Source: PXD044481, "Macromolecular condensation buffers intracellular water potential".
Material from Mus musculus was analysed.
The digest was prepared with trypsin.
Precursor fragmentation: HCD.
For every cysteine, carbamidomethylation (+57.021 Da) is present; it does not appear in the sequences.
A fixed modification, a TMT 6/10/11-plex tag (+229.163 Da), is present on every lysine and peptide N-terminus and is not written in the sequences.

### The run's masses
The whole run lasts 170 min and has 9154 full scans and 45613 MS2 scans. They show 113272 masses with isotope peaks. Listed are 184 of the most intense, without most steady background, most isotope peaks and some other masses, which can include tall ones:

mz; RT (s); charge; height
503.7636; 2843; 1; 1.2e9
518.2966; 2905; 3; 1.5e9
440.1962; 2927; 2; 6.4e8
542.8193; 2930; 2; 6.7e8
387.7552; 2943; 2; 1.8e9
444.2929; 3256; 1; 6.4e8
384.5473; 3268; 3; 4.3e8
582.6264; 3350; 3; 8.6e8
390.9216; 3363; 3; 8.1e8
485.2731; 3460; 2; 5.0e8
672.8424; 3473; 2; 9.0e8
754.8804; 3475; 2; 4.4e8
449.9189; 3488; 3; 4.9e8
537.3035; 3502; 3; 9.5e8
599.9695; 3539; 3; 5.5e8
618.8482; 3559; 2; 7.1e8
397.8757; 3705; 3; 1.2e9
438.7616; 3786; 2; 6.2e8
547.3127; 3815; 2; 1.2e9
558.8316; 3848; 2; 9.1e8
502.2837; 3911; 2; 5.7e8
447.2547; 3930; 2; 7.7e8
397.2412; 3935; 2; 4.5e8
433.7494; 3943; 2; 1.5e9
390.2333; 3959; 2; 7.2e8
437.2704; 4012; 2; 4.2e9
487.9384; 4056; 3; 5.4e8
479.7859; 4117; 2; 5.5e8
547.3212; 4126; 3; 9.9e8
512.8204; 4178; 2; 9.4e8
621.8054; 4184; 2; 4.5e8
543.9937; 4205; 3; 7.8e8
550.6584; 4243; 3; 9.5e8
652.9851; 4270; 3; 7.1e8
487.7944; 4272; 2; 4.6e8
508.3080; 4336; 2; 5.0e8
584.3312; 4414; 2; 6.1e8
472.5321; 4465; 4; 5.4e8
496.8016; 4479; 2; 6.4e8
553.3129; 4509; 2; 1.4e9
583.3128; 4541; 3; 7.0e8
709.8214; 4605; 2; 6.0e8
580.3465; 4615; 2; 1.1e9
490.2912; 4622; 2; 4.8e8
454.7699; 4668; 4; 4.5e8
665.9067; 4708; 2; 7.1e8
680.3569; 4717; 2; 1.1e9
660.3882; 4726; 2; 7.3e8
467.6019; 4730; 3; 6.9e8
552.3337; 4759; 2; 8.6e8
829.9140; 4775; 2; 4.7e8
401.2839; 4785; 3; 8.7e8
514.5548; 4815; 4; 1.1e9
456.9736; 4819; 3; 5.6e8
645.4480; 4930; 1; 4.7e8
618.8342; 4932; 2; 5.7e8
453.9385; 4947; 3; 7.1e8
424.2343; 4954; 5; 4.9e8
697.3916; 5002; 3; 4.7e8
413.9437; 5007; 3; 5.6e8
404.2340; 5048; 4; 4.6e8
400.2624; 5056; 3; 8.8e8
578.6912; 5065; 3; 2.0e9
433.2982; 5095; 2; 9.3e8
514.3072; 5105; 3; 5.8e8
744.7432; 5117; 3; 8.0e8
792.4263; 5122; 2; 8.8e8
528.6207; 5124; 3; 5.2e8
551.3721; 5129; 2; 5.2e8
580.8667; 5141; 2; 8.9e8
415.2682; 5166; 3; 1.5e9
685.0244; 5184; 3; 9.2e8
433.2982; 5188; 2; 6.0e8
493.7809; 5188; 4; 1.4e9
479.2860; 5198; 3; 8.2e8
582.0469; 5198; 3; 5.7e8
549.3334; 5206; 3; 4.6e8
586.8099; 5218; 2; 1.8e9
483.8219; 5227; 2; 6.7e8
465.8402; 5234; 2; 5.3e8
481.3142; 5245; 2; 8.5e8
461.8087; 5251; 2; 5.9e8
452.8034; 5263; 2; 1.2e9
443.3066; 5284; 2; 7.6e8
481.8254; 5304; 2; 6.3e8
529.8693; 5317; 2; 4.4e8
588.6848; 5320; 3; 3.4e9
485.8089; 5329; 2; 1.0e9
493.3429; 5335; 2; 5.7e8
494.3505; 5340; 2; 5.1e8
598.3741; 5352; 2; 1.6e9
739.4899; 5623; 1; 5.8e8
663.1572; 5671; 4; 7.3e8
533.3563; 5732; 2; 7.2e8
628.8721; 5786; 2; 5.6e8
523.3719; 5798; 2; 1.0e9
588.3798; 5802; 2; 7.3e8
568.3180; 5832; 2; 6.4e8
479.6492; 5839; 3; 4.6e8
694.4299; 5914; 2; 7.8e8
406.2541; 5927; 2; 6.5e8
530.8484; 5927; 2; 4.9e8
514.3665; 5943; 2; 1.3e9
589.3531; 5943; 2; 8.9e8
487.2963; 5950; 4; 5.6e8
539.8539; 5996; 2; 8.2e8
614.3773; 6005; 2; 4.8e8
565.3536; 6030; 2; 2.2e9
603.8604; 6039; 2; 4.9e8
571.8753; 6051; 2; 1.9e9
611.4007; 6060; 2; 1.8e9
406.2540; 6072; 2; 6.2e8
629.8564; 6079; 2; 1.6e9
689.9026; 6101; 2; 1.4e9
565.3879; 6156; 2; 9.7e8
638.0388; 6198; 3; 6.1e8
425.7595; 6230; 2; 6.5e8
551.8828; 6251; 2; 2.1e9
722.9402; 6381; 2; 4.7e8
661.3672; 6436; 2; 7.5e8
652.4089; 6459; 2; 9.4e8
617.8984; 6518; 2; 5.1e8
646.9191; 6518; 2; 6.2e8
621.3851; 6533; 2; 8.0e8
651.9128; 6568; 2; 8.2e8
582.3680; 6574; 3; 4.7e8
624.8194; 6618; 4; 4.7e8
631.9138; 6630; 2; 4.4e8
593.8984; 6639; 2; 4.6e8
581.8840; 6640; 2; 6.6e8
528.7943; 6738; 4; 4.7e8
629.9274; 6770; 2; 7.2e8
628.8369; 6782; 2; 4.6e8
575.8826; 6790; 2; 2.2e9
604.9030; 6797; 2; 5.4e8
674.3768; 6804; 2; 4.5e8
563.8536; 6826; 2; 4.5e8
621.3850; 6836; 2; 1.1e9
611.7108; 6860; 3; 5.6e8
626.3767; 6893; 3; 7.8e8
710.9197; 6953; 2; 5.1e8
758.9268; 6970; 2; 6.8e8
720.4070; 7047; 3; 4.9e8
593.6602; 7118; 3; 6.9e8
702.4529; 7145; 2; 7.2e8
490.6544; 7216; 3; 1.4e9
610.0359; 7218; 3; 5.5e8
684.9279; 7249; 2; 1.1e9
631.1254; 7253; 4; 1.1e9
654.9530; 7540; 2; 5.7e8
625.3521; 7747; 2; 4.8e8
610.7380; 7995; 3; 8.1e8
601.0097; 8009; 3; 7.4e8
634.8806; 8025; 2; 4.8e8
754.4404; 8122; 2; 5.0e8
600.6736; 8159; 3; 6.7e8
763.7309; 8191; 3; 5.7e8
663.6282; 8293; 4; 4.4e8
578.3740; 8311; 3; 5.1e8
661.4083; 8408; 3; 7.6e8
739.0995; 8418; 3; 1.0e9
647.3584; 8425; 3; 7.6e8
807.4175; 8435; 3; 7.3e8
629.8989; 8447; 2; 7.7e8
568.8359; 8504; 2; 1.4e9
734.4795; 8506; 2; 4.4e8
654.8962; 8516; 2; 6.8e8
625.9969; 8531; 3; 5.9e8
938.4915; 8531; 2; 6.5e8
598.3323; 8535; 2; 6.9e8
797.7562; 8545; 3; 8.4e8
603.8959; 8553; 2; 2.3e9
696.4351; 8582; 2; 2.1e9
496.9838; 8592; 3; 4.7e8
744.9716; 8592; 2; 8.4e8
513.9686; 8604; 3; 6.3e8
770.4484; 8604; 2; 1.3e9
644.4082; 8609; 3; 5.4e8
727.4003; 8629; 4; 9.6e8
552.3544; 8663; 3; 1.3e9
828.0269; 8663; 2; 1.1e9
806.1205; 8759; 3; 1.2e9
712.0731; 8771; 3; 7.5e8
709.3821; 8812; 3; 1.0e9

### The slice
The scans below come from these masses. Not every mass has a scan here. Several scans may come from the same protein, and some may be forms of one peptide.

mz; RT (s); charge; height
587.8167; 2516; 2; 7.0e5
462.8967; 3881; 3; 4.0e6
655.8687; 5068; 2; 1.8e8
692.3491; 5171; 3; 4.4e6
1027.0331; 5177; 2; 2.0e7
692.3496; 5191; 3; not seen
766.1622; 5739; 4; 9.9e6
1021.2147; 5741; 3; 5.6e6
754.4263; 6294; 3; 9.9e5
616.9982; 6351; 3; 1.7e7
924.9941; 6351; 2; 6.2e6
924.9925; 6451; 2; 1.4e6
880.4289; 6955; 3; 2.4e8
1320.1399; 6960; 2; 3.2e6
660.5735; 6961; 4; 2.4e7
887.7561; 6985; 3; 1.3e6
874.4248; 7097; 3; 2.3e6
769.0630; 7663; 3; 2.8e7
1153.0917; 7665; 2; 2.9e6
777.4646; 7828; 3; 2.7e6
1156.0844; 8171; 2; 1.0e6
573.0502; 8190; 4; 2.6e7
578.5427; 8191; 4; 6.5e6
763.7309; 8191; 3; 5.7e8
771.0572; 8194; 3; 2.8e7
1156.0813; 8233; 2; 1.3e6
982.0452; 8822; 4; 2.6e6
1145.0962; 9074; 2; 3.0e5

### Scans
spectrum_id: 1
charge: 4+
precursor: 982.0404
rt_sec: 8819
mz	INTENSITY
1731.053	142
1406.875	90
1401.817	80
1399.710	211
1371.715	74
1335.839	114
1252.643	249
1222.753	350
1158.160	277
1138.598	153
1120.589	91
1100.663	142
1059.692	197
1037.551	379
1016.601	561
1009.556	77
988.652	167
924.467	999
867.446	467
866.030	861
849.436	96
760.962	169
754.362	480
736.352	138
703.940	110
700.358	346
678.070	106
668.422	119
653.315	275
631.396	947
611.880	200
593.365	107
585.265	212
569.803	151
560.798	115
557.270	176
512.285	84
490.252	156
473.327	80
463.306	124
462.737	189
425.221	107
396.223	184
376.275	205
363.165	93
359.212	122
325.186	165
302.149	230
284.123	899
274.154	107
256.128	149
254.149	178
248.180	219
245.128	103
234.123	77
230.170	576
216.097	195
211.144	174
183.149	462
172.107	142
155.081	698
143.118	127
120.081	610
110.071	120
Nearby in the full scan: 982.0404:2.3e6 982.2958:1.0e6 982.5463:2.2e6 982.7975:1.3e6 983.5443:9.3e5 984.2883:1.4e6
Proposed sequence: EMYTLGITNFPIPGEPGFPLNAIYAKPASK at M+1
Reliability: 0.99
Source protein: Actin-related protein 2/3 complex subunit 3 (Arpc3, Q9JM76)
Explained peaks: {"120.081": "F immonium", "155.081": "internal PG", "183.149": "internal PI-CO", "211.144": "internal PI", "216.097": "internal TN", "230.170": "cleaved tag", "245.128": "internal FP", "256.128": "internal PAS", "284.123": "internal PGE", "302.149": "internal PGF", "325.186": "internal PLN", "359.212": "b1+", "363.165": "internal TNF", "376.275": "y1+", "396.223": "internal PLNA", "463.306": "y2+", "490.252": "b2+", "512.285": "internal PGFPL", "585.265": "internal PGEPGF", "611.880": "y7++", "631.396": "y4+", "653.315": "b3+", "668.422": "y8++", "678.070": "y15+++", "703.940": "y9++", "736.352": "b4-H2O+", "754.362": "b4+", "760.962": "y10++", "849.436": "b5-H2O+", "866.030": "y12++", "867.446": "b5+", "924.467": "b6+", "988.652": "y5+", "1009.556": "a7+", "1016.601": "y15++", "1037.551": "b7+", "1059.692": "y6+", "1120.589": "b8-H2O+", "1138.598": "b8+", "1158.160": "y18++", "1222.753": "y7+", "1252.643": "b9+", "1335.839": "y8+", "1371.715": "a10+", "1399.710": "b10+", "1406.875": "y9+", "1731.053": "y12+"}

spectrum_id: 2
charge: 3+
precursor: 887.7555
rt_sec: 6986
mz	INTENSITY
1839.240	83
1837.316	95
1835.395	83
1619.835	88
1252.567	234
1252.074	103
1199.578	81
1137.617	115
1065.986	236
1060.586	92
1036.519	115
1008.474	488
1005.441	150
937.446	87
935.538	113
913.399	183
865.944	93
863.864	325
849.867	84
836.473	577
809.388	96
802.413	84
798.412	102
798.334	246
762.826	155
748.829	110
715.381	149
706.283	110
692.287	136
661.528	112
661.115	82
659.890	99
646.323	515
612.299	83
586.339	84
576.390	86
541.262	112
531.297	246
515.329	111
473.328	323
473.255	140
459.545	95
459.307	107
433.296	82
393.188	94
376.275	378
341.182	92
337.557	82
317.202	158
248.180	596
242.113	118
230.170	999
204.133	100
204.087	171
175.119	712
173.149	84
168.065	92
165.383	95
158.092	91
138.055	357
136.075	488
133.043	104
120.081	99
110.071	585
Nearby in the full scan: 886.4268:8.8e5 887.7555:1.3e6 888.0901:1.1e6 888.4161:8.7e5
Proposed sequence: SVDDYQECYLAMVPSHAVVAR with a sodium ion in place of a proton (+21.982 Da); the site is not settled
Reliability: 0.90
Source protein: Serotransferrin (TF, Q29443, Bos taurus), a common contaminant
Explained peaks: {"110.071": "H immonium", "133.043": "C(cam) immonium", "136.075": "Y immonium", "158.092": "y1-NH3+", "175.119": "y1+", "230.170": "cleaved tag", "317.202": "b1+", "393.188": "internal PSHA", "515.329": "y5+", "531.297": "b3+", "646.323": "b4+", "809.388": "b5+", "836.473": "y8+", "935.538": "y9+", "937.446": "b6+", "1008.474": "y17++", "1065.986": "y18++", "1137.617": "y11+"}

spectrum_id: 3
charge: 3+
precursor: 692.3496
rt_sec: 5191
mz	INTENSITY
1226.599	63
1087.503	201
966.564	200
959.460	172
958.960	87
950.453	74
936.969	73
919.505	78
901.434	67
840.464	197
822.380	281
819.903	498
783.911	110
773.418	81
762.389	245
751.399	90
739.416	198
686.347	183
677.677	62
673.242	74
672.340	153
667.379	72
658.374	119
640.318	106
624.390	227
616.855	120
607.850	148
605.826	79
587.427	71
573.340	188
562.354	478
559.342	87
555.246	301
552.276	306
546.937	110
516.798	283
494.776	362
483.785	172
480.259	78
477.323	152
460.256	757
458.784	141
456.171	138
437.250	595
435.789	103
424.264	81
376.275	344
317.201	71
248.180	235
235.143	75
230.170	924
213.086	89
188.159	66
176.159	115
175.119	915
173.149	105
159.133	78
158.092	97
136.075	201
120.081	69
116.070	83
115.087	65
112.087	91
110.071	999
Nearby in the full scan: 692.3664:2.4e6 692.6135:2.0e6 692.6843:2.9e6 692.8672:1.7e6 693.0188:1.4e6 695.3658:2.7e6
Proposed sequence: KTYDSYLGDDYVR with a sodium ion in place of a proton (+21.982 Da); the site is not settled
Reliability: 0.90
Source protein: Serotransferrin (TF, Q29443, Bos taurus), a common contaminant
Explained peaks: {"112.087": "R-NH3 immonium", "136.075": "Y immonium", "158.092": "y1-NH3+", "175.119": "y1+", "230.170": "cleaved tag", "437.250": "y3+", "494.776": "b4++", "552.276": "y4+", "587.427": "b1+", "686.347": "prec-H2O+++", "762.389": "b9++", "819.903": "b10++", "901.434": "b11++", "1087.503": "y9+"}

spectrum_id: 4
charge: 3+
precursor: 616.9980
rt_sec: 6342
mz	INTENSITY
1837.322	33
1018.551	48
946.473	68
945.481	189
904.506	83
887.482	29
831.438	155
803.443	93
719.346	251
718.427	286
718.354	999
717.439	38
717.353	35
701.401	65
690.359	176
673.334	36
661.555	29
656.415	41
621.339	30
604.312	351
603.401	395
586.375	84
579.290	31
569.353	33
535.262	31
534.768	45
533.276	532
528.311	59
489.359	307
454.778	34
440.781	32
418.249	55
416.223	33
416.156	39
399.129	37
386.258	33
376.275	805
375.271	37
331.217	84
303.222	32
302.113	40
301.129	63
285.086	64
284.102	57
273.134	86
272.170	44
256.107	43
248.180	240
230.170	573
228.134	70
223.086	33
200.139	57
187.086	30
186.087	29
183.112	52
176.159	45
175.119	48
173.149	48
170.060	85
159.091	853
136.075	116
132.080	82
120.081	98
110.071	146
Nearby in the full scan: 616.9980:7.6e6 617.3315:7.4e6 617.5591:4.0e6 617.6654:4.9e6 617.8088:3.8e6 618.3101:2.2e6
Proposed sequence: TSDANINWN[Deamidated]NLK
Reliability: 0.99
Source protein: Serotransferrin (TF, Q29443, Bos taurus), a common contaminant
Explained peaks: {"159.091": "W immonium", "186.087": "internal AN", "200.139": "internal NI-CO", "228.134": "internal NI", "230.170": "cleaved tag", "273.134": "internal NW-CO", "301.129": "internal NW", "302.113": "internal WN[Deamidated]", "303.222": "a1+", "331.217": "b1+", "376.275": "y1+", "416.156": "internal NWN[Deamidated]", "418.249": "b2+", "489.359": "y2+", "533.276": "b3+", "586.375": "y3-NH3+", "603.401": "y3+", "604.312": "b4+", "690.359": "a5+", "701.401": "y4-NH3+", "718.354": "b5+", "718.427": "y4+", "803.443": "a6+", "831.438": "b6+", "887.482": "y5-NH3+", "904.506": "y5+", "945.481": "b7+", "1018.551": "y6+"}

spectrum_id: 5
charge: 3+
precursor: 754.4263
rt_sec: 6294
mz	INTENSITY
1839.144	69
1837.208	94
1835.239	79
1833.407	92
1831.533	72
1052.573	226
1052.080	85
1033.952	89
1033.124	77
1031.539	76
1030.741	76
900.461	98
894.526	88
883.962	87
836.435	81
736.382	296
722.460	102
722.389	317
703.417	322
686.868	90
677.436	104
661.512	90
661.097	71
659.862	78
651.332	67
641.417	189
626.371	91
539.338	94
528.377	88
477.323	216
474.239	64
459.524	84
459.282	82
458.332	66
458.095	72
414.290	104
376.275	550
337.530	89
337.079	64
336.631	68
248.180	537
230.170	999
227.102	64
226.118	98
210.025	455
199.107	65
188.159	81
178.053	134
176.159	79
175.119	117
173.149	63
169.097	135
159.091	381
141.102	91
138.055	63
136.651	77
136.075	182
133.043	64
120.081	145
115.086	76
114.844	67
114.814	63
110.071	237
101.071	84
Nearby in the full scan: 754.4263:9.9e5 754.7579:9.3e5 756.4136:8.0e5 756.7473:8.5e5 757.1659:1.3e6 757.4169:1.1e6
Proposed sequence: EDSLSRPQLESLSITK
Reliability: 0.90
Source protein: Probable helicase senataxin (Setx, A2AKX3)
Explained peaks: {"101.071": "Q immonium", "230.170": "cleaved tag", "376.275": "y1+", "474.239": "b2+", "477.323": "y2+", "677.436": "y4+", "736.382": "b11++", "836.435": "b13++", "894.526": "y14++", "900.461": "b6-NH3+"}

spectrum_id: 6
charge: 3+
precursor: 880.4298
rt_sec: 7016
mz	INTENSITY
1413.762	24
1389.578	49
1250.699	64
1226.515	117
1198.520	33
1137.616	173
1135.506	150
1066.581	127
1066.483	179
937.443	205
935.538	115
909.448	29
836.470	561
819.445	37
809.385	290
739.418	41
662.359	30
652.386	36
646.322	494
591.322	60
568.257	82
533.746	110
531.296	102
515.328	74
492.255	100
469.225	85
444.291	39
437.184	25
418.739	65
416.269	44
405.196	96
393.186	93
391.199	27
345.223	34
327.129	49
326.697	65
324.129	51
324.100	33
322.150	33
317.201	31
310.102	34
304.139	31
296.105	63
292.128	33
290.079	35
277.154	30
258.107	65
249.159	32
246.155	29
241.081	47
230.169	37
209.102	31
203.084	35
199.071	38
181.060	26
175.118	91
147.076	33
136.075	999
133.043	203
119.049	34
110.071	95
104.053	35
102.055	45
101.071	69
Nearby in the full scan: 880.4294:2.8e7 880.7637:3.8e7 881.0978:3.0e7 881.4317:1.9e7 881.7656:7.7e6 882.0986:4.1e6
Compared with scan 2, the neutral mass is about 21.98 Da lighter. Recurring here: that scan's b4+, b5+, b6+, y1+, y5+, y8+, y9+ and y11+.
Proposed sequence: SVDDYQECYLAMVPSHAVVAR
Reliability: 0.99
Source protein: Serotransferrin (TF, Q29443, Bos taurus), a common contaminant
Explained peaks: {"101.071": "Q immonium", "102.055": "E immonium", "104.053": "M immonium", "110.071": "H immonium", "133.043": "C(cam) immonium", "136.075": "Y immonium", "175.118": "y1+", "203.084": "internal AM", "209.102": "internal HA", "230.169": "cleaved tag", "246.155": "y2+", "249.159": "internal YL-CO", "258.107": "internal QE", "277.154": "internal YL", "290.079": "internal EC", "292.128": "internal YQ", "296.105": "internal CY-CO", "304.139": "internal PSH-H2O", "317.201": "b1+", "322.150": "internal PSH", "324.100": "internal CY", "326.697": "y6++", "345.223": "y3+", "393.186": "internal PSHA", "416.269": "b2+", "418.739": "y8++", "437.184": "internal CYL", "444.291": "y4+", "492.255": "internal PSHAV", "515.328": "y5+", "531.296": "b3+", "591.322": "internal PSHAVV", "646.322": "b4+", "652.386": "y6+", "739.418": "y7+", "809.385": "b5+", "819.445": "y8-NH3+", "836.470": "y8+", "909.448": "a6+", "935.538": "y9+", "937.443": "b6+", "1066.483": "b7+", "1066.581": "y10+", "1137.616": "y11+", "1198.520": "a8+", "1226.515": "b8+", "1250.699": "y12+", "1389.578": "b9+", "1413.762": "y13+"}

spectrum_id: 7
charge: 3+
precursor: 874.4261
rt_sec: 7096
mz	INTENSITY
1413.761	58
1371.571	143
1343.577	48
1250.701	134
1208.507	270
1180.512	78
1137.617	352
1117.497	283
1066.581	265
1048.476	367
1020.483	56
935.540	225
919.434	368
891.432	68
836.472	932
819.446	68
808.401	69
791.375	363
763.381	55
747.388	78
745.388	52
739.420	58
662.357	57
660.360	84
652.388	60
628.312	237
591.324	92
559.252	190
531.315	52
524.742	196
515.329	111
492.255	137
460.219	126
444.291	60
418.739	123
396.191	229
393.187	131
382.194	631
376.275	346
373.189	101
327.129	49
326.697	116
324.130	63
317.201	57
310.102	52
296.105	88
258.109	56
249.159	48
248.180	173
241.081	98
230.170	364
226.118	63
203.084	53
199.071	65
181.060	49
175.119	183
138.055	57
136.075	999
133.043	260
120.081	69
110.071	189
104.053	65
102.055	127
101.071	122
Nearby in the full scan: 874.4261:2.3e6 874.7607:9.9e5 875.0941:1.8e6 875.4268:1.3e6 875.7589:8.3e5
Proposed sequence: SVD[Dehydrated]DYQECYLAMVPSHAVVAR
Reliability: 0.45
Other contenders: SVDD[Dehydrated]YQECYLAMVPSHAVVAR (0.45)
The fragments leave the site open.
Source protein: Serotransferrin (TF, Q29443, Bos taurus), a common contaminant
Explained peaks (best match): {"101.071": "Q immonium", "102.055": "E immonium", "104.053": "M immonium", "110.071": "H immonium", "133.043": "C(cam) immonium", "136.075": "Y immonium", "175.119": "y1+", "203.084": "internal AM", "230.170": "cleaved tag", "258.109": "internal QE", "317.201": "b1+", "326.697": "y6++", "393.187": "internal PSHA", "418.739": "y8++", "444.291": "y4+", "492.255": "internal PSHAV", "515.329": "y5+", "591.324": "internal PSHAVV", "628.312": "b4+", "652.388": "y6+", "739.420": "y7+", "763.381": "a5+", "791.375": "b5+", "819.446": "y8-NH3+", "836.472": "y8+", "919.434": "b6+", "935.540": "y9+", "1020.483": "a7+", "1048.476": "b7+", "1066.581": "y10+", "1137.617": "y11+", "1180.512": "a8+", "1208.507": "b8+", "1250.701": "y12+", "1343.577": "a9+", "1371.571": "b9+", "1413.761": "y13+"}

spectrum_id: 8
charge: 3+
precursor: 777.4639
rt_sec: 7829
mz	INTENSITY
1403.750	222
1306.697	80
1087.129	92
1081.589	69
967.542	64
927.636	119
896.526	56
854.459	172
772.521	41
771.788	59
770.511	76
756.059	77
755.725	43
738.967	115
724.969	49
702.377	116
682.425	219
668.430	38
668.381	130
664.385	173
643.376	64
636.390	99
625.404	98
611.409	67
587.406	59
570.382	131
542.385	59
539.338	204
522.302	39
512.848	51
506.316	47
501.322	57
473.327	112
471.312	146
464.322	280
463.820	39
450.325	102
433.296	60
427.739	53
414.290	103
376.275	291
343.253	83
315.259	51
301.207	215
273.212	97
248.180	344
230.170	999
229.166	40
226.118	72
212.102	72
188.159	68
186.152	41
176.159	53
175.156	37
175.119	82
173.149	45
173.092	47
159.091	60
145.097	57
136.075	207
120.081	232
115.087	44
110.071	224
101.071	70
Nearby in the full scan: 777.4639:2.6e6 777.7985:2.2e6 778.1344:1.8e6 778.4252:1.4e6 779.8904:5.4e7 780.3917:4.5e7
Proposed sequence: ALGVKPPQNLWEYK
Reliability: 0.99
Source protein: Bifunctional apoptosis regulator (Bfar, Q8R079)
Explained peaks: {"101.071": "Q immonium", "136.075": "Y immonium", "159.091": "W immonium", "226.118": "internal PQ", "230.170": "cleaved tag", "273.212": "a1+", "301.207": "b1+", "376.275": "y1+", "414.290": "b2+", "464.322": "b5++", "471.312": "b3+", "512.848": "b6++", "539.338": "y2+", "542.385": "a4+", "570.382": "b4+", "611.409": "internal GVKP", "625.404": "b8++", "668.381": "y3+", "682.425": "b9++", "702.377": "y9++", "738.967": "b10++", "771.788": "prec-NH3+++", "854.459": "y4+", "896.526": "b12++", "927.636": "b5+", "967.542": "y5+", "1081.589": "y6+", "1306.697": "y8+", "1403.750": "y9+"}

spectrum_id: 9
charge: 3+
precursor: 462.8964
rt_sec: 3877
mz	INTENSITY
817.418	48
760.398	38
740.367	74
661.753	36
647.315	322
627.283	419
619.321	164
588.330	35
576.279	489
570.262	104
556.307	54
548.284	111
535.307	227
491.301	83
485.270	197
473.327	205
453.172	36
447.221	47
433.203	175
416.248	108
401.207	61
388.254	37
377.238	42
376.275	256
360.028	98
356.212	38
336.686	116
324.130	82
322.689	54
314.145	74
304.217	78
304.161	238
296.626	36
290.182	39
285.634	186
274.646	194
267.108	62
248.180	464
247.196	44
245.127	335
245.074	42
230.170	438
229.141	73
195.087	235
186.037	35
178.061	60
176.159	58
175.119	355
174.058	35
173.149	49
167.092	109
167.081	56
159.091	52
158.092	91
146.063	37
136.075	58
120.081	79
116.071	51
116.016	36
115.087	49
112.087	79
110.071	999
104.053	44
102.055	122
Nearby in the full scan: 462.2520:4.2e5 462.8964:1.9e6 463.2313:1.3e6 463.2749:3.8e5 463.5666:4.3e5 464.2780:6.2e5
Proposed sequence: WCAIGHQ[Deamidated]ER
Reliability: 0.99
Source protein: Serotransferrin (TF, Q29443, Bos taurus), a common contaminant
Explained peaks: {"102.055": "E immonium", "110.071": "H immonium", "112.087": "R-NH3 immonium", "158.092": "y1-NH3+", "159.091": "W immonium", "167.092": "internal GH-CO", "175.119": "y1+", "195.087": "internal GH", "230.170": "cleaved tag", "267.108": "internal HQ[Deamidated]", "285.634": "y4++", "304.161": "y2+", "314.145": "y5++", "324.130": "internal GHQ[Deamidated]", "388.254": "a1+", "416.248": "b1+", "433.203": "y3+", "453.172": "internal GHQ[Deamidated]E", "548.284": "a2+", "570.262": "y4+", "576.279": "b2+", "619.321": "a3+", "627.283": "y5+", "647.315": "b3+", "740.367": "y6+", "760.398": "b4+", "817.418": "b5+"}

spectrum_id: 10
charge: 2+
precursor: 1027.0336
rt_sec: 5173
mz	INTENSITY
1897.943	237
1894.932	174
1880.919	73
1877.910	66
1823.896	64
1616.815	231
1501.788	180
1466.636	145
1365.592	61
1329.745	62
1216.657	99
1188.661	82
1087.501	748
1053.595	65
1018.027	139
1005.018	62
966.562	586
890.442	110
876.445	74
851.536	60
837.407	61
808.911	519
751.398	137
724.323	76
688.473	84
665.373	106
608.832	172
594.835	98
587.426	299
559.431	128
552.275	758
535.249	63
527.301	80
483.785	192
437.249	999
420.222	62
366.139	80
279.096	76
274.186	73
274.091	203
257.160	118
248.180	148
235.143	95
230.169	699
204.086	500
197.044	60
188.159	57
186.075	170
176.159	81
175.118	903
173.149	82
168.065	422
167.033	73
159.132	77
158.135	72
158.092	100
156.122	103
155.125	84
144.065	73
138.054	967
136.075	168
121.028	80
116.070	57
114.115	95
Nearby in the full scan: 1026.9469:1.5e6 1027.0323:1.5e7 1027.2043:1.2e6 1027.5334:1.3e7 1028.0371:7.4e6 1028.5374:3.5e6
Against scan 3, this peptide measures about 21.97 Da lighter. The peaks in common include that scan's b1+, y1+, y3+, y4+ and y9+. Moved by the same mass, divided by the ion's charge: scan 3's b9++ to 751.398, b10++ to 808.911, b11++ to 890.442.
Proposed sequence: KTYDSYLGDDYVR
Reliability: 0.99
Source protein: Serotransferrin (TF, Q29443, Bos taurus), a common contaminant
Explained peaks: {"136.075": "Y immonium", "158.092": "y1-NH3+", "175.118": "y1+", "230.169": "cleaved tag", "257.160": "y2-NH3+", "274.186": "y2+", "279.096": "internal YD", "420.222": "y3-NH3+", "437.249": "y3+", "535.249": "y4-NH3+", "552.275": "y4+", "559.431": "a1+", "587.426": "b1+", "608.832": "b6++", "665.373": "b7++", "688.473": "b2+", "724.323": "y6+", "751.398": "b9++", "808.911": "b10++", "837.407": "y7+", "851.536": "b3+", "890.442": "b11++", "966.562": "b4+", "1018.027": "prec-H2O++", "1053.595": "b5+", "1087.501": "y9+", "1188.661": "a6+", "1216.657": "b6+", "1329.745": "b7+", "1365.592": "y11+", "1466.636": "y12+", "1501.788": "b9+", "1616.815": "b10+"}

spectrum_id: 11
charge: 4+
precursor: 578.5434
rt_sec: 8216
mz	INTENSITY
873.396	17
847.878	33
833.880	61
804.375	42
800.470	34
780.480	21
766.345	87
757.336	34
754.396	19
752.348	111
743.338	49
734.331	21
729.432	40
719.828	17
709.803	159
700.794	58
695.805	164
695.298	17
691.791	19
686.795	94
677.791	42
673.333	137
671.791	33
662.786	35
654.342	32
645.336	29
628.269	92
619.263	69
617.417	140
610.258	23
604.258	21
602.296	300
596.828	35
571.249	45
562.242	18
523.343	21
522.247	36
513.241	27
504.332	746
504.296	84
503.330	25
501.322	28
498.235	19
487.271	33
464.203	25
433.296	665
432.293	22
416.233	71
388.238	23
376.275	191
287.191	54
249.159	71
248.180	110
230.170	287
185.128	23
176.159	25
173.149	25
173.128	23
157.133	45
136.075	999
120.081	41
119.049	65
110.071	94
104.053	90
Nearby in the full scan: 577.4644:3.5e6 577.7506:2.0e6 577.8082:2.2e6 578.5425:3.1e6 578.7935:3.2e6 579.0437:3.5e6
Proposed sequence: GEADAMSLDGGYLYIAGK, carrying a sodium ion in place of a proton (+21.982 Da) at an undetermined site
Reliability: 0.90
Source protein: Serotransferrin (TF, Q29443, Bos taurus), a common contaminant
Explained peaks: {"104.053": "M immonium", "136.075": "Y immonium", "157.133": "internal IA-CO", "185.128": "internal IA", "230.170": "cleaved tag", "287.191": "b1+", "376.275": "y1+", "388.238": "a2+", "416.233": "b2+", "433.296": "y2+", "487.271": "b3+", "504.332": "y3+", "602.296": "b4+", "617.417": "y4+", "645.336": "y10-H2O++", "654.342": "y10++", "673.333": "b5+", "754.396": "y12++", "780.480": "y5+", "804.375": "b6+", "873.396": "b7-H2O+"}

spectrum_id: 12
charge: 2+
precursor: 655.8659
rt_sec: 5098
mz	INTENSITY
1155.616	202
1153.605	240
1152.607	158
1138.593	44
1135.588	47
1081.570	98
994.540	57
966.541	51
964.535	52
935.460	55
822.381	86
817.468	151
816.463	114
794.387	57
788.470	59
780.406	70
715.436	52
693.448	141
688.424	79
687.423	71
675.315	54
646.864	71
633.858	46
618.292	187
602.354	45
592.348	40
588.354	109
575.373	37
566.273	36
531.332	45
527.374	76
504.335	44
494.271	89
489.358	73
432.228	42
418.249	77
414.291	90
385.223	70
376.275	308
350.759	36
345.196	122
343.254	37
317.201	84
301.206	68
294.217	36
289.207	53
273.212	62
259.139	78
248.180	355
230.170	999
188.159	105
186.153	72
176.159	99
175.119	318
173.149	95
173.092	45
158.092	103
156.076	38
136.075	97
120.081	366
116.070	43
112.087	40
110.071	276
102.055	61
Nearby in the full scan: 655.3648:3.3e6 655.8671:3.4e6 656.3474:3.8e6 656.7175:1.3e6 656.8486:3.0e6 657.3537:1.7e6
Proposed sequence: DSADGFLK
Reliability: 0.90
Source protein: Serotransferrin (TF, Q29443, Bos taurus), a common contaminant
Explained peaks: {"120.081": "F immonium", "230.170": "cleaved tag", "317.201": "a1+", "345.196": "b1+", "376.275": "y1+", "432.228": "b2+", "489.358": "y2+", "618.292": "b4+", "646.864": "prec-H2O++", "675.315": "b5+", "693.448": "y4+", "794.387": "a6+", "822.381": "b6+", "935.460": "b7+", "966.541": "y7+"}

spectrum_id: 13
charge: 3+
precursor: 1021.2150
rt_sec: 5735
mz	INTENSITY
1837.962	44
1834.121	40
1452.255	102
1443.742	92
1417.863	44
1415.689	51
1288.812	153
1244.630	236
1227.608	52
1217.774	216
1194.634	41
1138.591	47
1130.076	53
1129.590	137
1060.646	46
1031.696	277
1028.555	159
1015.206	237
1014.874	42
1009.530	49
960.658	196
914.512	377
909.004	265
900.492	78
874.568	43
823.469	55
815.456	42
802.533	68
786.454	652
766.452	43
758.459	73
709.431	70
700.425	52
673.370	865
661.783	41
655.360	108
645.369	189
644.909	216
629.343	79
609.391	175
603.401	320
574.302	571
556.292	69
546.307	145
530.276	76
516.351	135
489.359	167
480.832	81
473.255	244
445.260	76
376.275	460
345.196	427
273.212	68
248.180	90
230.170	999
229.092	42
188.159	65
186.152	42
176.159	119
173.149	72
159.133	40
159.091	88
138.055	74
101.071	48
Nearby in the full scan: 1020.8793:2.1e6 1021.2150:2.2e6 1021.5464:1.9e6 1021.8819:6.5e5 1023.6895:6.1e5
Proposed sequence: DQTVIQNTDGNNNEAWAKNLK at M+1
Reliability: 0.99
Source protein: Serotransferrin (TF, Q29443, Bos taurus), a common contaminant
Explained peaks: {"101.071": "Q immonium", "159.091": "W immonium", "229.092": "internal NN", "230.170": "cleaved tag", "345.196": "b1+", "376.275": "y1+", "445.260": "a2+", "473.255": "b2+", "480.832": "y4++", "489.359": "y2+", "516.351": "y5++", "546.307": "a3+", "556.292": "b3-H2O+", "574.302": "b3+", "603.401": "y3+", "609.391": "y6++", "644.909": "y7++", "655.360": "b4-H2O+", "673.370": "b4+", "700.425": "y8-H2O++", "709.431": "y8++", "758.459": "a5+", "766.452": "y9++", "786.454": "b5+", "823.469": "y10++", "900.492": "y12-NH3++", "909.004": "y12++", "914.512": "b6+", "960.658": "y4+", "1014.874": "prec-H2O+++", "1015.206": "prec-NH3+++", "1028.555": "b7+", "1031.696": "y5+", "1194.634": "y17++", "1217.774": "y6+", "1227.608": "b9-NH3+", "1244.630": "b9+", "1288.812": "y7+", "1415.689": "b11+", "1417.863": "y8+"}

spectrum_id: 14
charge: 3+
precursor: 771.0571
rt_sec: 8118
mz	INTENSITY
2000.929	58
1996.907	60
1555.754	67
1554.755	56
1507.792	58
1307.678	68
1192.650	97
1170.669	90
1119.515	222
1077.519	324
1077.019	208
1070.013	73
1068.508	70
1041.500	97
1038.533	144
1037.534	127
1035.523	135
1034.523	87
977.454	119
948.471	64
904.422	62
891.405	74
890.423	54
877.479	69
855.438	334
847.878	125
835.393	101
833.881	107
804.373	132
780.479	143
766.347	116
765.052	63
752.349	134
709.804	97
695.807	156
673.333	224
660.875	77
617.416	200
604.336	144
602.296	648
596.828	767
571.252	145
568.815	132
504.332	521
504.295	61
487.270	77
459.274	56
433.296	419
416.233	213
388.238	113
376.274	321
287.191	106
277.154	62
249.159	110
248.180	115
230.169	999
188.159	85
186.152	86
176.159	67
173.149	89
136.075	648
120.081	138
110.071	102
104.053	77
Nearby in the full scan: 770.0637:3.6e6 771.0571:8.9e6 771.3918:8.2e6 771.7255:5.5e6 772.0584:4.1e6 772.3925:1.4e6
Proposed sequence: no peptide assigned

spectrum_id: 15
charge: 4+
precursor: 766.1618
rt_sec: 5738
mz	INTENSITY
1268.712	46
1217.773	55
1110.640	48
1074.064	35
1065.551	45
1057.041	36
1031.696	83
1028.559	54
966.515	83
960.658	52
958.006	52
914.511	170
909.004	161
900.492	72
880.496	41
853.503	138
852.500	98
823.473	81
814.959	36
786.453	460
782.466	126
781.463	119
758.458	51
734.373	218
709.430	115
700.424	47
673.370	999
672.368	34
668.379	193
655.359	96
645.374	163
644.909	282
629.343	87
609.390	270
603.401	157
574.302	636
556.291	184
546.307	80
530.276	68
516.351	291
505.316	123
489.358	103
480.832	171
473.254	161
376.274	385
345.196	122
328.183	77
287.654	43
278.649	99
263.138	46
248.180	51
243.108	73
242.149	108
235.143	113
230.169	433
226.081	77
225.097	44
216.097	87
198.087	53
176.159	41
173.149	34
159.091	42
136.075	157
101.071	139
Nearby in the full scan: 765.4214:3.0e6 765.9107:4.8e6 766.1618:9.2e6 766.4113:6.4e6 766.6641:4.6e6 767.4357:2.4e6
Proposed sequence: DQTVIQNTDGNNNEAWAKNLK at M+1
Reliability: 0.99
Source protein: Serotransferrin (TF, Q29443, Bos taurus), a common contaminant
Explained peaks: {"101.071": "Q immonium", "159.091": "W immonium", "198.087": "internal NT-H2O", "216.097": "internal NT", "230.169": "cleaved tag", "242.149": "internal IQ", "243.108": "internal QN", "345.196": "b1+", "376.274": "y1+", "473.254": "b2+", "480.832": "y4++", "489.358": "y2+", "516.351": "y5++", "546.307": "a3+", "556.291": "b3-H2O+", "574.302": "b3+", "603.401": "y3+", "609.390": "y6++", "644.909": "y7++", "645.374": "a4+", "655.359": "b4-H2O+", "673.370": "b4+", "700.424": "y8-H2O++", "709.430": "y8++", "758.458": "a5+", "786.453": "b5+", "814.959": "y10-NH3++", "823.473": "y10++", "880.496": "y11++", "900.492": "y12-NH3++", "909.004": "y12++", "914.511": "b6+", "958.006": "y13-NH3++", "960.658": "y4+", "966.515": "y13++", "1028.559": "b7+", "1031.696": "y5+", "1065.551": "y15-NH3++", "1074.064": "y15++", "1217.773": "y6+"}

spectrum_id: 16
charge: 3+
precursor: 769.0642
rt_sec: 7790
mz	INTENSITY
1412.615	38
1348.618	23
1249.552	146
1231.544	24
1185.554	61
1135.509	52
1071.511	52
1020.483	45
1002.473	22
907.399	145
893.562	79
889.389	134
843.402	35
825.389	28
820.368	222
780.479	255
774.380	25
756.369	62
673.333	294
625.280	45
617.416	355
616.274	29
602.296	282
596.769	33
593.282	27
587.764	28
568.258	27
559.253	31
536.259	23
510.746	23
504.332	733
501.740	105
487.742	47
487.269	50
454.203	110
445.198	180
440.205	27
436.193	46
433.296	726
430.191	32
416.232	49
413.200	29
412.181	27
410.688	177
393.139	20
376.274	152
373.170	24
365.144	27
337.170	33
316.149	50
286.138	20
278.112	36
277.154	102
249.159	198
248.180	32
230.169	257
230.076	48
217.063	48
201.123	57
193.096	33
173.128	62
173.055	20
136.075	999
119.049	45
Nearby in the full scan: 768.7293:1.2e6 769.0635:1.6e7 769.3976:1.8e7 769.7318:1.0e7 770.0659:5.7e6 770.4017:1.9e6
Relative to scan 11, the neutral mass is about 5.97 Da lighter. Shared peaks include that scan's b3+, b4+, b5+, y1+, y2+, y3+, y4+ and y5+.
Proposed sequence: GEADAM[Oxidation]SLDGGYLYIAGK
Reliability: 0.99
Source protein: Serotransferrin (TF, Q29443, Bos taurus), a common contaminant
Explained peaks: {"136.075": "Y immonium", "173.055": "internal DG", "173.128": "internal SL-CO", "201.123": "internal SL", "230.076": "internal DGG", "230.169": "cleaved tag", "249.159": "internal YL-CO", "277.154": "internal YL", "278.112": "internal GGY", "286.138": "internal LDG", "316.149": "internal SLD", "373.170": "internal SLDG", "376.274": "y1+", "393.139": "internal DGGY", "416.232": "b2+", "433.296": "y2+", "487.269": "b3+", "504.332": "y3+", "602.296": "b4+", "617.416": "y4+", "673.333": "b5+", "756.369": "b6-CH4SO+", "780.479": "y5+", "820.368": "b6+", "843.402": "b7-CH4SO+", "889.389": "b7-H2O+", "893.562": "y6+", "907.399": "b7+", "1002.473": "b8-H2O+", "1020.483": "b8+", "1071.511": "b9-CH4SO+", "1135.509": "b9+", "1185.554": "b11-CH4SO+", "1231.544": "b11-H2O+", "1249.552": "b11+", "1348.618": "b12-CH4SO+", "1412.615": "b12+"}

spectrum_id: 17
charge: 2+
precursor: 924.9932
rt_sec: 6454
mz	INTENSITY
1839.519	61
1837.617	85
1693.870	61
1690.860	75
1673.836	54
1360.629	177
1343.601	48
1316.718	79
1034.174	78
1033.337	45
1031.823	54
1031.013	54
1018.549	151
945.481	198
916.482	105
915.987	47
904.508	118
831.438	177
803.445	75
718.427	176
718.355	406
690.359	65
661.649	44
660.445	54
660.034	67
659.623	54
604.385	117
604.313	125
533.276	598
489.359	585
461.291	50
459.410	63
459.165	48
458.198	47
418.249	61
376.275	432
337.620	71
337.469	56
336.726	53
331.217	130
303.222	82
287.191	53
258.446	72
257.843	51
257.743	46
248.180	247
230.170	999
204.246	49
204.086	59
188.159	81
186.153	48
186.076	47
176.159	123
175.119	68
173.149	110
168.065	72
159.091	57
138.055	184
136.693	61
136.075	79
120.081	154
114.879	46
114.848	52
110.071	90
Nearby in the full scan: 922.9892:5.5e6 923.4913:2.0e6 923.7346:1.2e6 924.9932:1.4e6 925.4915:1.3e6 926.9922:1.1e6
The same neutral mass as scan 4, at another charge, but 2 min later. A modification may sit on another residue here, which would move the fragments between the two sites. Shared peaks include that scan's b5+, b6+, b7+, y1+, y2+, y4+, y5+ and y6+.
Proposed sequence: TSDANINWNN[Deamidated]LK
Reliability: 0.99
Source protein: Serotransferrin (TF, Q29443, Bos taurus), a common contaminant
Explained peaks: {"159.091": "W immonium", "230.170": "cleaved tag", "303.222": "a1+", "331.217": "b1+", "376.275": "y1+", "418.249": "b2+", "489.359": "y2+", "533.276": "b3+", "604.313": "b4+", "604.385": "y3+", "690.359": "a5+", "718.355": "b5+", "718.427": "y4+", "803.445": "a6+", "831.438": "b6+", "904.508": "y5+", "915.987": "prec-H2O++", "916.482": "prec-NH3++", "945.481": "b7+", "1018.549": "y6+", "1316.718": "y9+", "1343.601": "b10-NH3+", "1360.629": "b10+"}

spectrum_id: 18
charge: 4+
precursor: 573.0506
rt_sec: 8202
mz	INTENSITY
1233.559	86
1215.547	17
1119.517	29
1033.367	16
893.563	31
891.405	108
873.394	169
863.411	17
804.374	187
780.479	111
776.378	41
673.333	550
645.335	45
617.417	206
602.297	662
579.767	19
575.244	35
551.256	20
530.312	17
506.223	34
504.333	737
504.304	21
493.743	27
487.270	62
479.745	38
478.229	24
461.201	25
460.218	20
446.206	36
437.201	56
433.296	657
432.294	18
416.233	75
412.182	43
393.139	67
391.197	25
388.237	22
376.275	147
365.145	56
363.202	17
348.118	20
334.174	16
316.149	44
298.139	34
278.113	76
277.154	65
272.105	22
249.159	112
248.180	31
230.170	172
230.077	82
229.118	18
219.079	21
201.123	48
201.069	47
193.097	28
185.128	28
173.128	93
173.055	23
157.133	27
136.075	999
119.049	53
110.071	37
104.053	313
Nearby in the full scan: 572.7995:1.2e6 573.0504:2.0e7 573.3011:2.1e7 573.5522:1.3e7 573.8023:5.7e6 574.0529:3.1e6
Relative to scan 16, the neutral mass is about 16.00 Da lighter. Recurring here: that scan's b4+, b5+, y1+, y2+, y3+, y4+, y5+ and y6+. Moved by the same mass: that scan's b6+ to 804.374, b7+ to 891.405, b9+ to 1119.517, b11+ to 1233.559.
Proposed sequence: GEADAMSLDGGYLYIAGK
Reliability: 0.99
Source protein: Serotransferrin (TF, Q29443, Bos taurus), a common contaminant
Explained peaks: {"104.053": "M immonium", "136.075": "Y immonium", "157.133": "internal IA-CO", "173.055": "internal DG", "173.128": "internal SL-CO", "185.128": "internal IA", "201.069": "internal MS-H2O", "201.123": "internal SL", "219.079": "internal MS", "229.118": "internal LD", "230.077": "internal DGG", "230.170": "cleaved tag", "249.159": "internal YL-CO", "277.154": "internal YL", "278.113": "internal GGY", "298.139": "internal SLD-H2O", "316.149": "internal SLD", "334.174": "internal GYL", "376.275": "y1+", "388.237": "a2+", "391.197": "internal GGYL", "393.139": "internal DGGY", "416.233": "b2+", "433.296": "y2+", "487.270": "b3+", "504.333": "y3+", "602.297": "b4+", "617.417": "y4+", "645.335": "a5+", "673.333": "b5+", "776.378": "a6+", "780.479": "y5+", "804.374": "b6+", "863.411": "a7+", "873.394": "b7-H2O+", "891.405": "b7+", "893.563": "y6+", "1119.517": "b9+", "1215.547": "b11-H2O+", "1233.559": "b11+"}

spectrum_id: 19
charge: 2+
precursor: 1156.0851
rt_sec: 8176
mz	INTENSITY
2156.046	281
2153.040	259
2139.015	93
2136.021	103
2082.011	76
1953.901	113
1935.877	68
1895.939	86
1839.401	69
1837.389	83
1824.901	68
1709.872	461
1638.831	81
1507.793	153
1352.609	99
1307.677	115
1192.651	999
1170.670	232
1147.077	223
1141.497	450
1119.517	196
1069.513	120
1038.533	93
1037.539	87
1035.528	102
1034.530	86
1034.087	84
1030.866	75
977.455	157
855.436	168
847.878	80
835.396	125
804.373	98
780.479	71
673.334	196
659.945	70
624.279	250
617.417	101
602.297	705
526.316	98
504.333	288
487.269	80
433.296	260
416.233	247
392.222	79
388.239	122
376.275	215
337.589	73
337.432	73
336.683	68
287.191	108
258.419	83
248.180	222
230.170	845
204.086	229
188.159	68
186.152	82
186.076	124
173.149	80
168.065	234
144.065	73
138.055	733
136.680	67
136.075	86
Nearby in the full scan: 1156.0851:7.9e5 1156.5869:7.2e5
Same neutral mass as scan 11, in a different charge state. Recurring here: that scan's b4+, b5+, b6+, y1+, y2+, y3+, y4+ and y5+.
Proposed sequence: GEADAMSLDGGYLYIAGK with a sodium ion in place of a proton (+21.982 Da) (unlocalised)
Reliability: 0.90
Source protein: Serotransferrin (TF, Q29443, Bos taurus), a common contaminant
Explained peaks: {"136.075": "Y immonium", "230.170": "cleaved tag", "287.191": "b1+", "376.275": "y1+", "388.239": "a2+", "416.233": "b2+", "433.296": "y2+", "487.269": "b3+", "504.333": "y3+", "602.297": "b4+", "617.417": "y4+", "673.334": "b5+", "780.479": "y5+", "804.373": "b6+", "855.436": "y14++", "1141.497": "b9+", "1147.077": "prec-H2O++", "1170.670": "y9+", "1307.677": "y10+", "1507.793": "y12+", "1638.831": "y13+", "1709.872": "y14+", "1824.901": "y15+", "1895.939": "y16+", "1935.877": "b17+"}

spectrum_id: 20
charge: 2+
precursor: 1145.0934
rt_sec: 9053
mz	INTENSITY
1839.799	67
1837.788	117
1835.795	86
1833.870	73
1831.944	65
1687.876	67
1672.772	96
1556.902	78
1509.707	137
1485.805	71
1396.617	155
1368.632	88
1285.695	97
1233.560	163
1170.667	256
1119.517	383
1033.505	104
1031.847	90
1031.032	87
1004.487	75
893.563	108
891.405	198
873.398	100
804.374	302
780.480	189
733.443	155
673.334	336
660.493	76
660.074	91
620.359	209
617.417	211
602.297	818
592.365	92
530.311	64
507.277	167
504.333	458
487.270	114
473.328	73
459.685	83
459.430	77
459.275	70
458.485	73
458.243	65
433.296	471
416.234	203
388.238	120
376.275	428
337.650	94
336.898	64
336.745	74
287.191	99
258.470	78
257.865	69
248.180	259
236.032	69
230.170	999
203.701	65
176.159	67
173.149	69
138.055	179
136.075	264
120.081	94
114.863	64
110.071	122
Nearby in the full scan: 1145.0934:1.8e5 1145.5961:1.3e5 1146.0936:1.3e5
Same neutral mass as scan 18, in a different charge state, but 14 min later. Recurring here: that scan's b9+, b11+, y1+, y2+, y3+, y4+, y5+ and y6+.
Proposed sequence: GEADAMSLDGGYLYIAGK
Reliability: 0.99
Source protein: Serotransferrin (TF, Q29443, Bos taurus), a common contaminant
Explained peaks: {"136.075": "Y immonium", "230.170": "cleaved tag", "287.191": "b1+", "376.275": "y1+", "388.238": "a2+", "416.234": "b2+", "433.296": "y2+", "459.275": "a3+", "487.270": "b3+", "504.333": "y3+", "602.297": "b4+", "617.417": "y4+", "673.334": "b5+", "780.480": "y5+", "804.374": "b6+", "873.398": "b7-H2O+", "891.405": "b7+", "893.563": "y6+", "1004.487": "b8+", "1119.517": "b9+", "1170.667": "y9+", "1233.560": "b11+", "1285.695": "y10+", "1368.632": "a12+", "1396.617": "b12+", "1485.805": "y12+", "1509.707": "b13+", "1672.772": "b14+", "1687.876": "y14+"}

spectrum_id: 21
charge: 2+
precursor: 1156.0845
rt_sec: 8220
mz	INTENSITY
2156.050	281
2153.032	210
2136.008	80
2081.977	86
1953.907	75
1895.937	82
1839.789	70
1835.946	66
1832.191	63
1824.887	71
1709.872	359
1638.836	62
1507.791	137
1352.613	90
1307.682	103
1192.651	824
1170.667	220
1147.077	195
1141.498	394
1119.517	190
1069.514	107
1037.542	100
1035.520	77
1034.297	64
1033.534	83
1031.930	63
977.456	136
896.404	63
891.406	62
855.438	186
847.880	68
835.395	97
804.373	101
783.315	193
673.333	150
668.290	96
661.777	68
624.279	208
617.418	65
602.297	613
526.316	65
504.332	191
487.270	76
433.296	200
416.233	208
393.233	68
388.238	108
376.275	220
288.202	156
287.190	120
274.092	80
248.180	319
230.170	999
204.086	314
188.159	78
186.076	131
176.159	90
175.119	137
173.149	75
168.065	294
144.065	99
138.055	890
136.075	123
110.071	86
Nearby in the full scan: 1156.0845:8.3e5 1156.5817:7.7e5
Same precursor as scan 19. The peaks in common include scan 19's y9+, y10+, y12+, y13+, y14+, y14++, y15+ and y16+.
Proposed sequence: GEADAMSLDGGYLYIAGK and a sodium ion in place of a proton (+21.982 Da), position not fixed by the fragments
Reliability: 0.90
Source protein: Serotransferrin (TF, Q29443, Bos taurus), a common contaminant
Explained peaks: {"136.075": "Y immonium", "230.170": "cleaved tag", "287.190": "b1+", "376.275": "y1+", "388.238": "a2+", "416.233": "b2+", "433.296": "y2+", "487.270": "b3+", "504.332": "y3+", "602.297": "b4+", "617.418": "y4+", "673.333": "b5+", "804.373": "b6+", "855.438": "y14++", "891.406": "b7+", "1141.498": "b9+", "1147.077": "prec-H2O++", "1170.667": "y9+", "1307.682": "y10+", "1507.791": "y12+", "1638.836": "y13+", "1709.872": "y14+", "1824.887": "y15+", "1895.937": "y16+"}

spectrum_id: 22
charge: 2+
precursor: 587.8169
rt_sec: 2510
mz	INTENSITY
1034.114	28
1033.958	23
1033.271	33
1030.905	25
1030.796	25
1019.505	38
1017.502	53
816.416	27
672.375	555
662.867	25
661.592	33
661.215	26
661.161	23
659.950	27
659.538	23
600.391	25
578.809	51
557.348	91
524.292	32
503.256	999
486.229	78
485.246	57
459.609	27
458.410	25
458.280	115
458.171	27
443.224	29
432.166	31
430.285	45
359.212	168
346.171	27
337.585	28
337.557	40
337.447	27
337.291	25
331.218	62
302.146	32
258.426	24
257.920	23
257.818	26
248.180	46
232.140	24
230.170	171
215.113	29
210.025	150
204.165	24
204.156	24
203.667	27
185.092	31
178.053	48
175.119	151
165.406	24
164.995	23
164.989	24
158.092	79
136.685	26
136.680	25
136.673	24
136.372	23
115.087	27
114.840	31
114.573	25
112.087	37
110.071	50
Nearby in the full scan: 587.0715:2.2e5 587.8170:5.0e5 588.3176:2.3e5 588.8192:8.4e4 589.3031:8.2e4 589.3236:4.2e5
Proposed sequence: EVVDPSSGR
Reliability: 0.85
Source protein: WASH complex subunit 1 (Washc1, Q8VDD8)
Explained peaks: {"112.087": "R-NH3 immonium", "158.092": "y1-NH3+", "175.119": "y1+", "185.092": "internal PS", "215.113": "y2-NH3+", "230.170": "cleaved tag", "232.140": "y2+", "302.146": "y3-NH3+", "331.218": "a1+", "359.212": "b1+", "430.285": "a2+", "458.280": "b2+", "485.246": "y5-H2O+", "486.229": "y5-NH3+", "503.256": "y5+", "557.348": "b3+", "578.809": "prec-H2O++", "672.375": "b4+", "816.416": "y8+"}

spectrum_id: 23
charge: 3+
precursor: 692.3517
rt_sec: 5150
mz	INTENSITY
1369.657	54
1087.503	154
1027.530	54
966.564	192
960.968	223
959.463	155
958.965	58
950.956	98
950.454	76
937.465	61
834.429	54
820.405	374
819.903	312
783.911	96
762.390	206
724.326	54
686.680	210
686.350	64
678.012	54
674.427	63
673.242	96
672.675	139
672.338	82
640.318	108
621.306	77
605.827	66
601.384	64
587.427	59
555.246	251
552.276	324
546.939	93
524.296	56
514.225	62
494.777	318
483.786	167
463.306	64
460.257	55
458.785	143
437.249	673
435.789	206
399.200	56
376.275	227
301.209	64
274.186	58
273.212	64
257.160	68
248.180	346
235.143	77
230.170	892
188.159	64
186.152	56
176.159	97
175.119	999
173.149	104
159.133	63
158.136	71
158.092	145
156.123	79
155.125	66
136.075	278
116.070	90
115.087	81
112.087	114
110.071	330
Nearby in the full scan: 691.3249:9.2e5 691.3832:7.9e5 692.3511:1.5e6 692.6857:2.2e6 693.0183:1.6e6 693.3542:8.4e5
Same precursor as scan 3. The peaks in common include that scan's b1+, b4++, b9++, b10++, y1+, y3+, y4+ and y9+.
Proposed sequence: KTYDSYLGDDYVR, carrying a sodium ion in place of a proton (+21.982 Da) at an undetermined site
Reliability: 0.90
Source protein: Serotransferrin (TF, Q29443, Bos taurus), a common contaminant
Explained peaks: {"112.087": "R-NH3 immonium", "136.075": "Y immonium", "158.092": "y1-NH3+", "175.119": "y1+", "230.170": "cleaved tag", "257.160": "y2-NH3+", "274.186": "y2+", "437.249": "y3+", "494.777": "b4++", "552.276": "y4+", "587.427": "b1+", "686.350": "prec-H2O+++", "686.680": "prec-NH3+++", "724.326": "y6+", "762.390": "b9++", "819.903": "b10++", "820.405": "b10++ isotope", "1087.503": "y9+"}

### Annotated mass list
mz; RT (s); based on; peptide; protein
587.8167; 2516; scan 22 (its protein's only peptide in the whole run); EVVDPSSGR; Washc1 (rests on one peptide)
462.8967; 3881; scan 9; WCAIGHQ[Deamidated]ER; TF of Bos taurus, a contaminant
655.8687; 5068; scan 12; DSADGFLK; TF of Bos taurus, a contaminant
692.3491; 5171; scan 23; KTYDSYLGDDYVR, carrying a sodium ion in place of a proton (+21.982 Da) at an undetermined site; TF of Bos taurus, a contaminant
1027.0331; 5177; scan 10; KTYDSYLGDDYVR; TF of Bos taurus, a contaminant
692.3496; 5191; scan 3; KTYDSYLGDDYVR with a sodium ion in place of a proton (+21.982 Da) (unlocalised); TF of Bos taurus, a contaminant
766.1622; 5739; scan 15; DQTVIQNTDGNNNEAWAKNLK at M+1; TF of Bos taurus, a contaminant
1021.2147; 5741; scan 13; DQTVIQNTDGNNNEAWAKNLK at M+1; TF of Bos taurus, a contaminant
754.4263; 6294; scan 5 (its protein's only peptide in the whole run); EDSLSRPQLESLSITK; Setx (rests on one peptide)
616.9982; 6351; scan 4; TSDANINWN[Deamidated]NLK; TF of Bos taurus, a contaminant
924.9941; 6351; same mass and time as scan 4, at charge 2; TSDANINWN[Deamidated]NLK; TF of Bos taurus, a contaminant
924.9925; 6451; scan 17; TSDANINWNN[Deamidated]LK; TF of Bos taurus, a contaminant
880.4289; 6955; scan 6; SVDDYQECYLAMVPSHAVVAR; TF of Bos taurus, a contaminant
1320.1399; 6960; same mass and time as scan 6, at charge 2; SVDDYQECYLAMVPSHAVVAR; TF of Bos taurus, a contaminant
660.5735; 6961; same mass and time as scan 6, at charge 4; SVDDYQECYLAMVPSHAVVAR; TF of Bos taurus, a contaminant
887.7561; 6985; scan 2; SVDDYQECYLAMVPSHAVVAR, carrying a sodium ion in place of a proton (+21.982 Da) at an undetermined site; TF of Bos taurus, a contaminant
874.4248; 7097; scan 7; SVD[Dehydrated]DYQECYLAMVPSHAVVAR (site uncertain); TF of Bos taurus, a contaminant
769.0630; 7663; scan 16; GEADAM[Oxidation]SLDGGYLYIAGK; TF of Bos taurus, a contaminant
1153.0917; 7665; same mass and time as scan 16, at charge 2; GEADAM[Oxidation]SLDGGYLYIAGK; TF of Bos taurus, a contaminant
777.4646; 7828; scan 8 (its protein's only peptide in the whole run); ALGVKPPQNLWEYK; Bfar (rests on one peptide)
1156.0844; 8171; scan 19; GEADAMSLDGGYLYIAGK with a sodium ion in place of a proton (+21.982 Da); the site is not settled; TF of Bos taurus, a contaminant
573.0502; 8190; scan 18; GEADAMSLDGGYLYIAGK; TF of Bos taurus, a contaminant
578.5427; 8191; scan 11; GEADAMSLDGGYLYIAGK and a sodium ion in place of a proton (+21.982 Da), position not fixed by the fragments; TF of Bos taurus, a contaminant
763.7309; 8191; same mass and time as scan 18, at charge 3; GEADAMSLDGGYLYIAGK; TF of Bos taurus, a contaminant
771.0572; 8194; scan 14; unlabelled; -
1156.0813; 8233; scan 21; GEADAMSLDGGYLYIAGK + a sodium ion in place of a proton (+21.982 Da) (site open); TF of Bos taurus, a contaminant
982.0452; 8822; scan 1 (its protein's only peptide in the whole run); EMYTLGITNFPIPGEPGFPLNAIYAKPASK at M+1; Arpc3 (rests on one peptide)
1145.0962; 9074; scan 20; GEADAMSLDGGYLYIAGK; TF of Bos taurus, a contaminant

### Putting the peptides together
- Scans 2, 3, 4, 6, 7, 9, 10, 11, 12, 13, 15, 16, 17, 18, 19, 20, 21 and 23: 7 peptides of Serotransferrin (TF, Q29443, Bos taurus), a common contaminant. These scans cover residues 257-277, 320-327, 366-374, 406-423, 457-468, 561-581 and 670-682 of its 704 residues.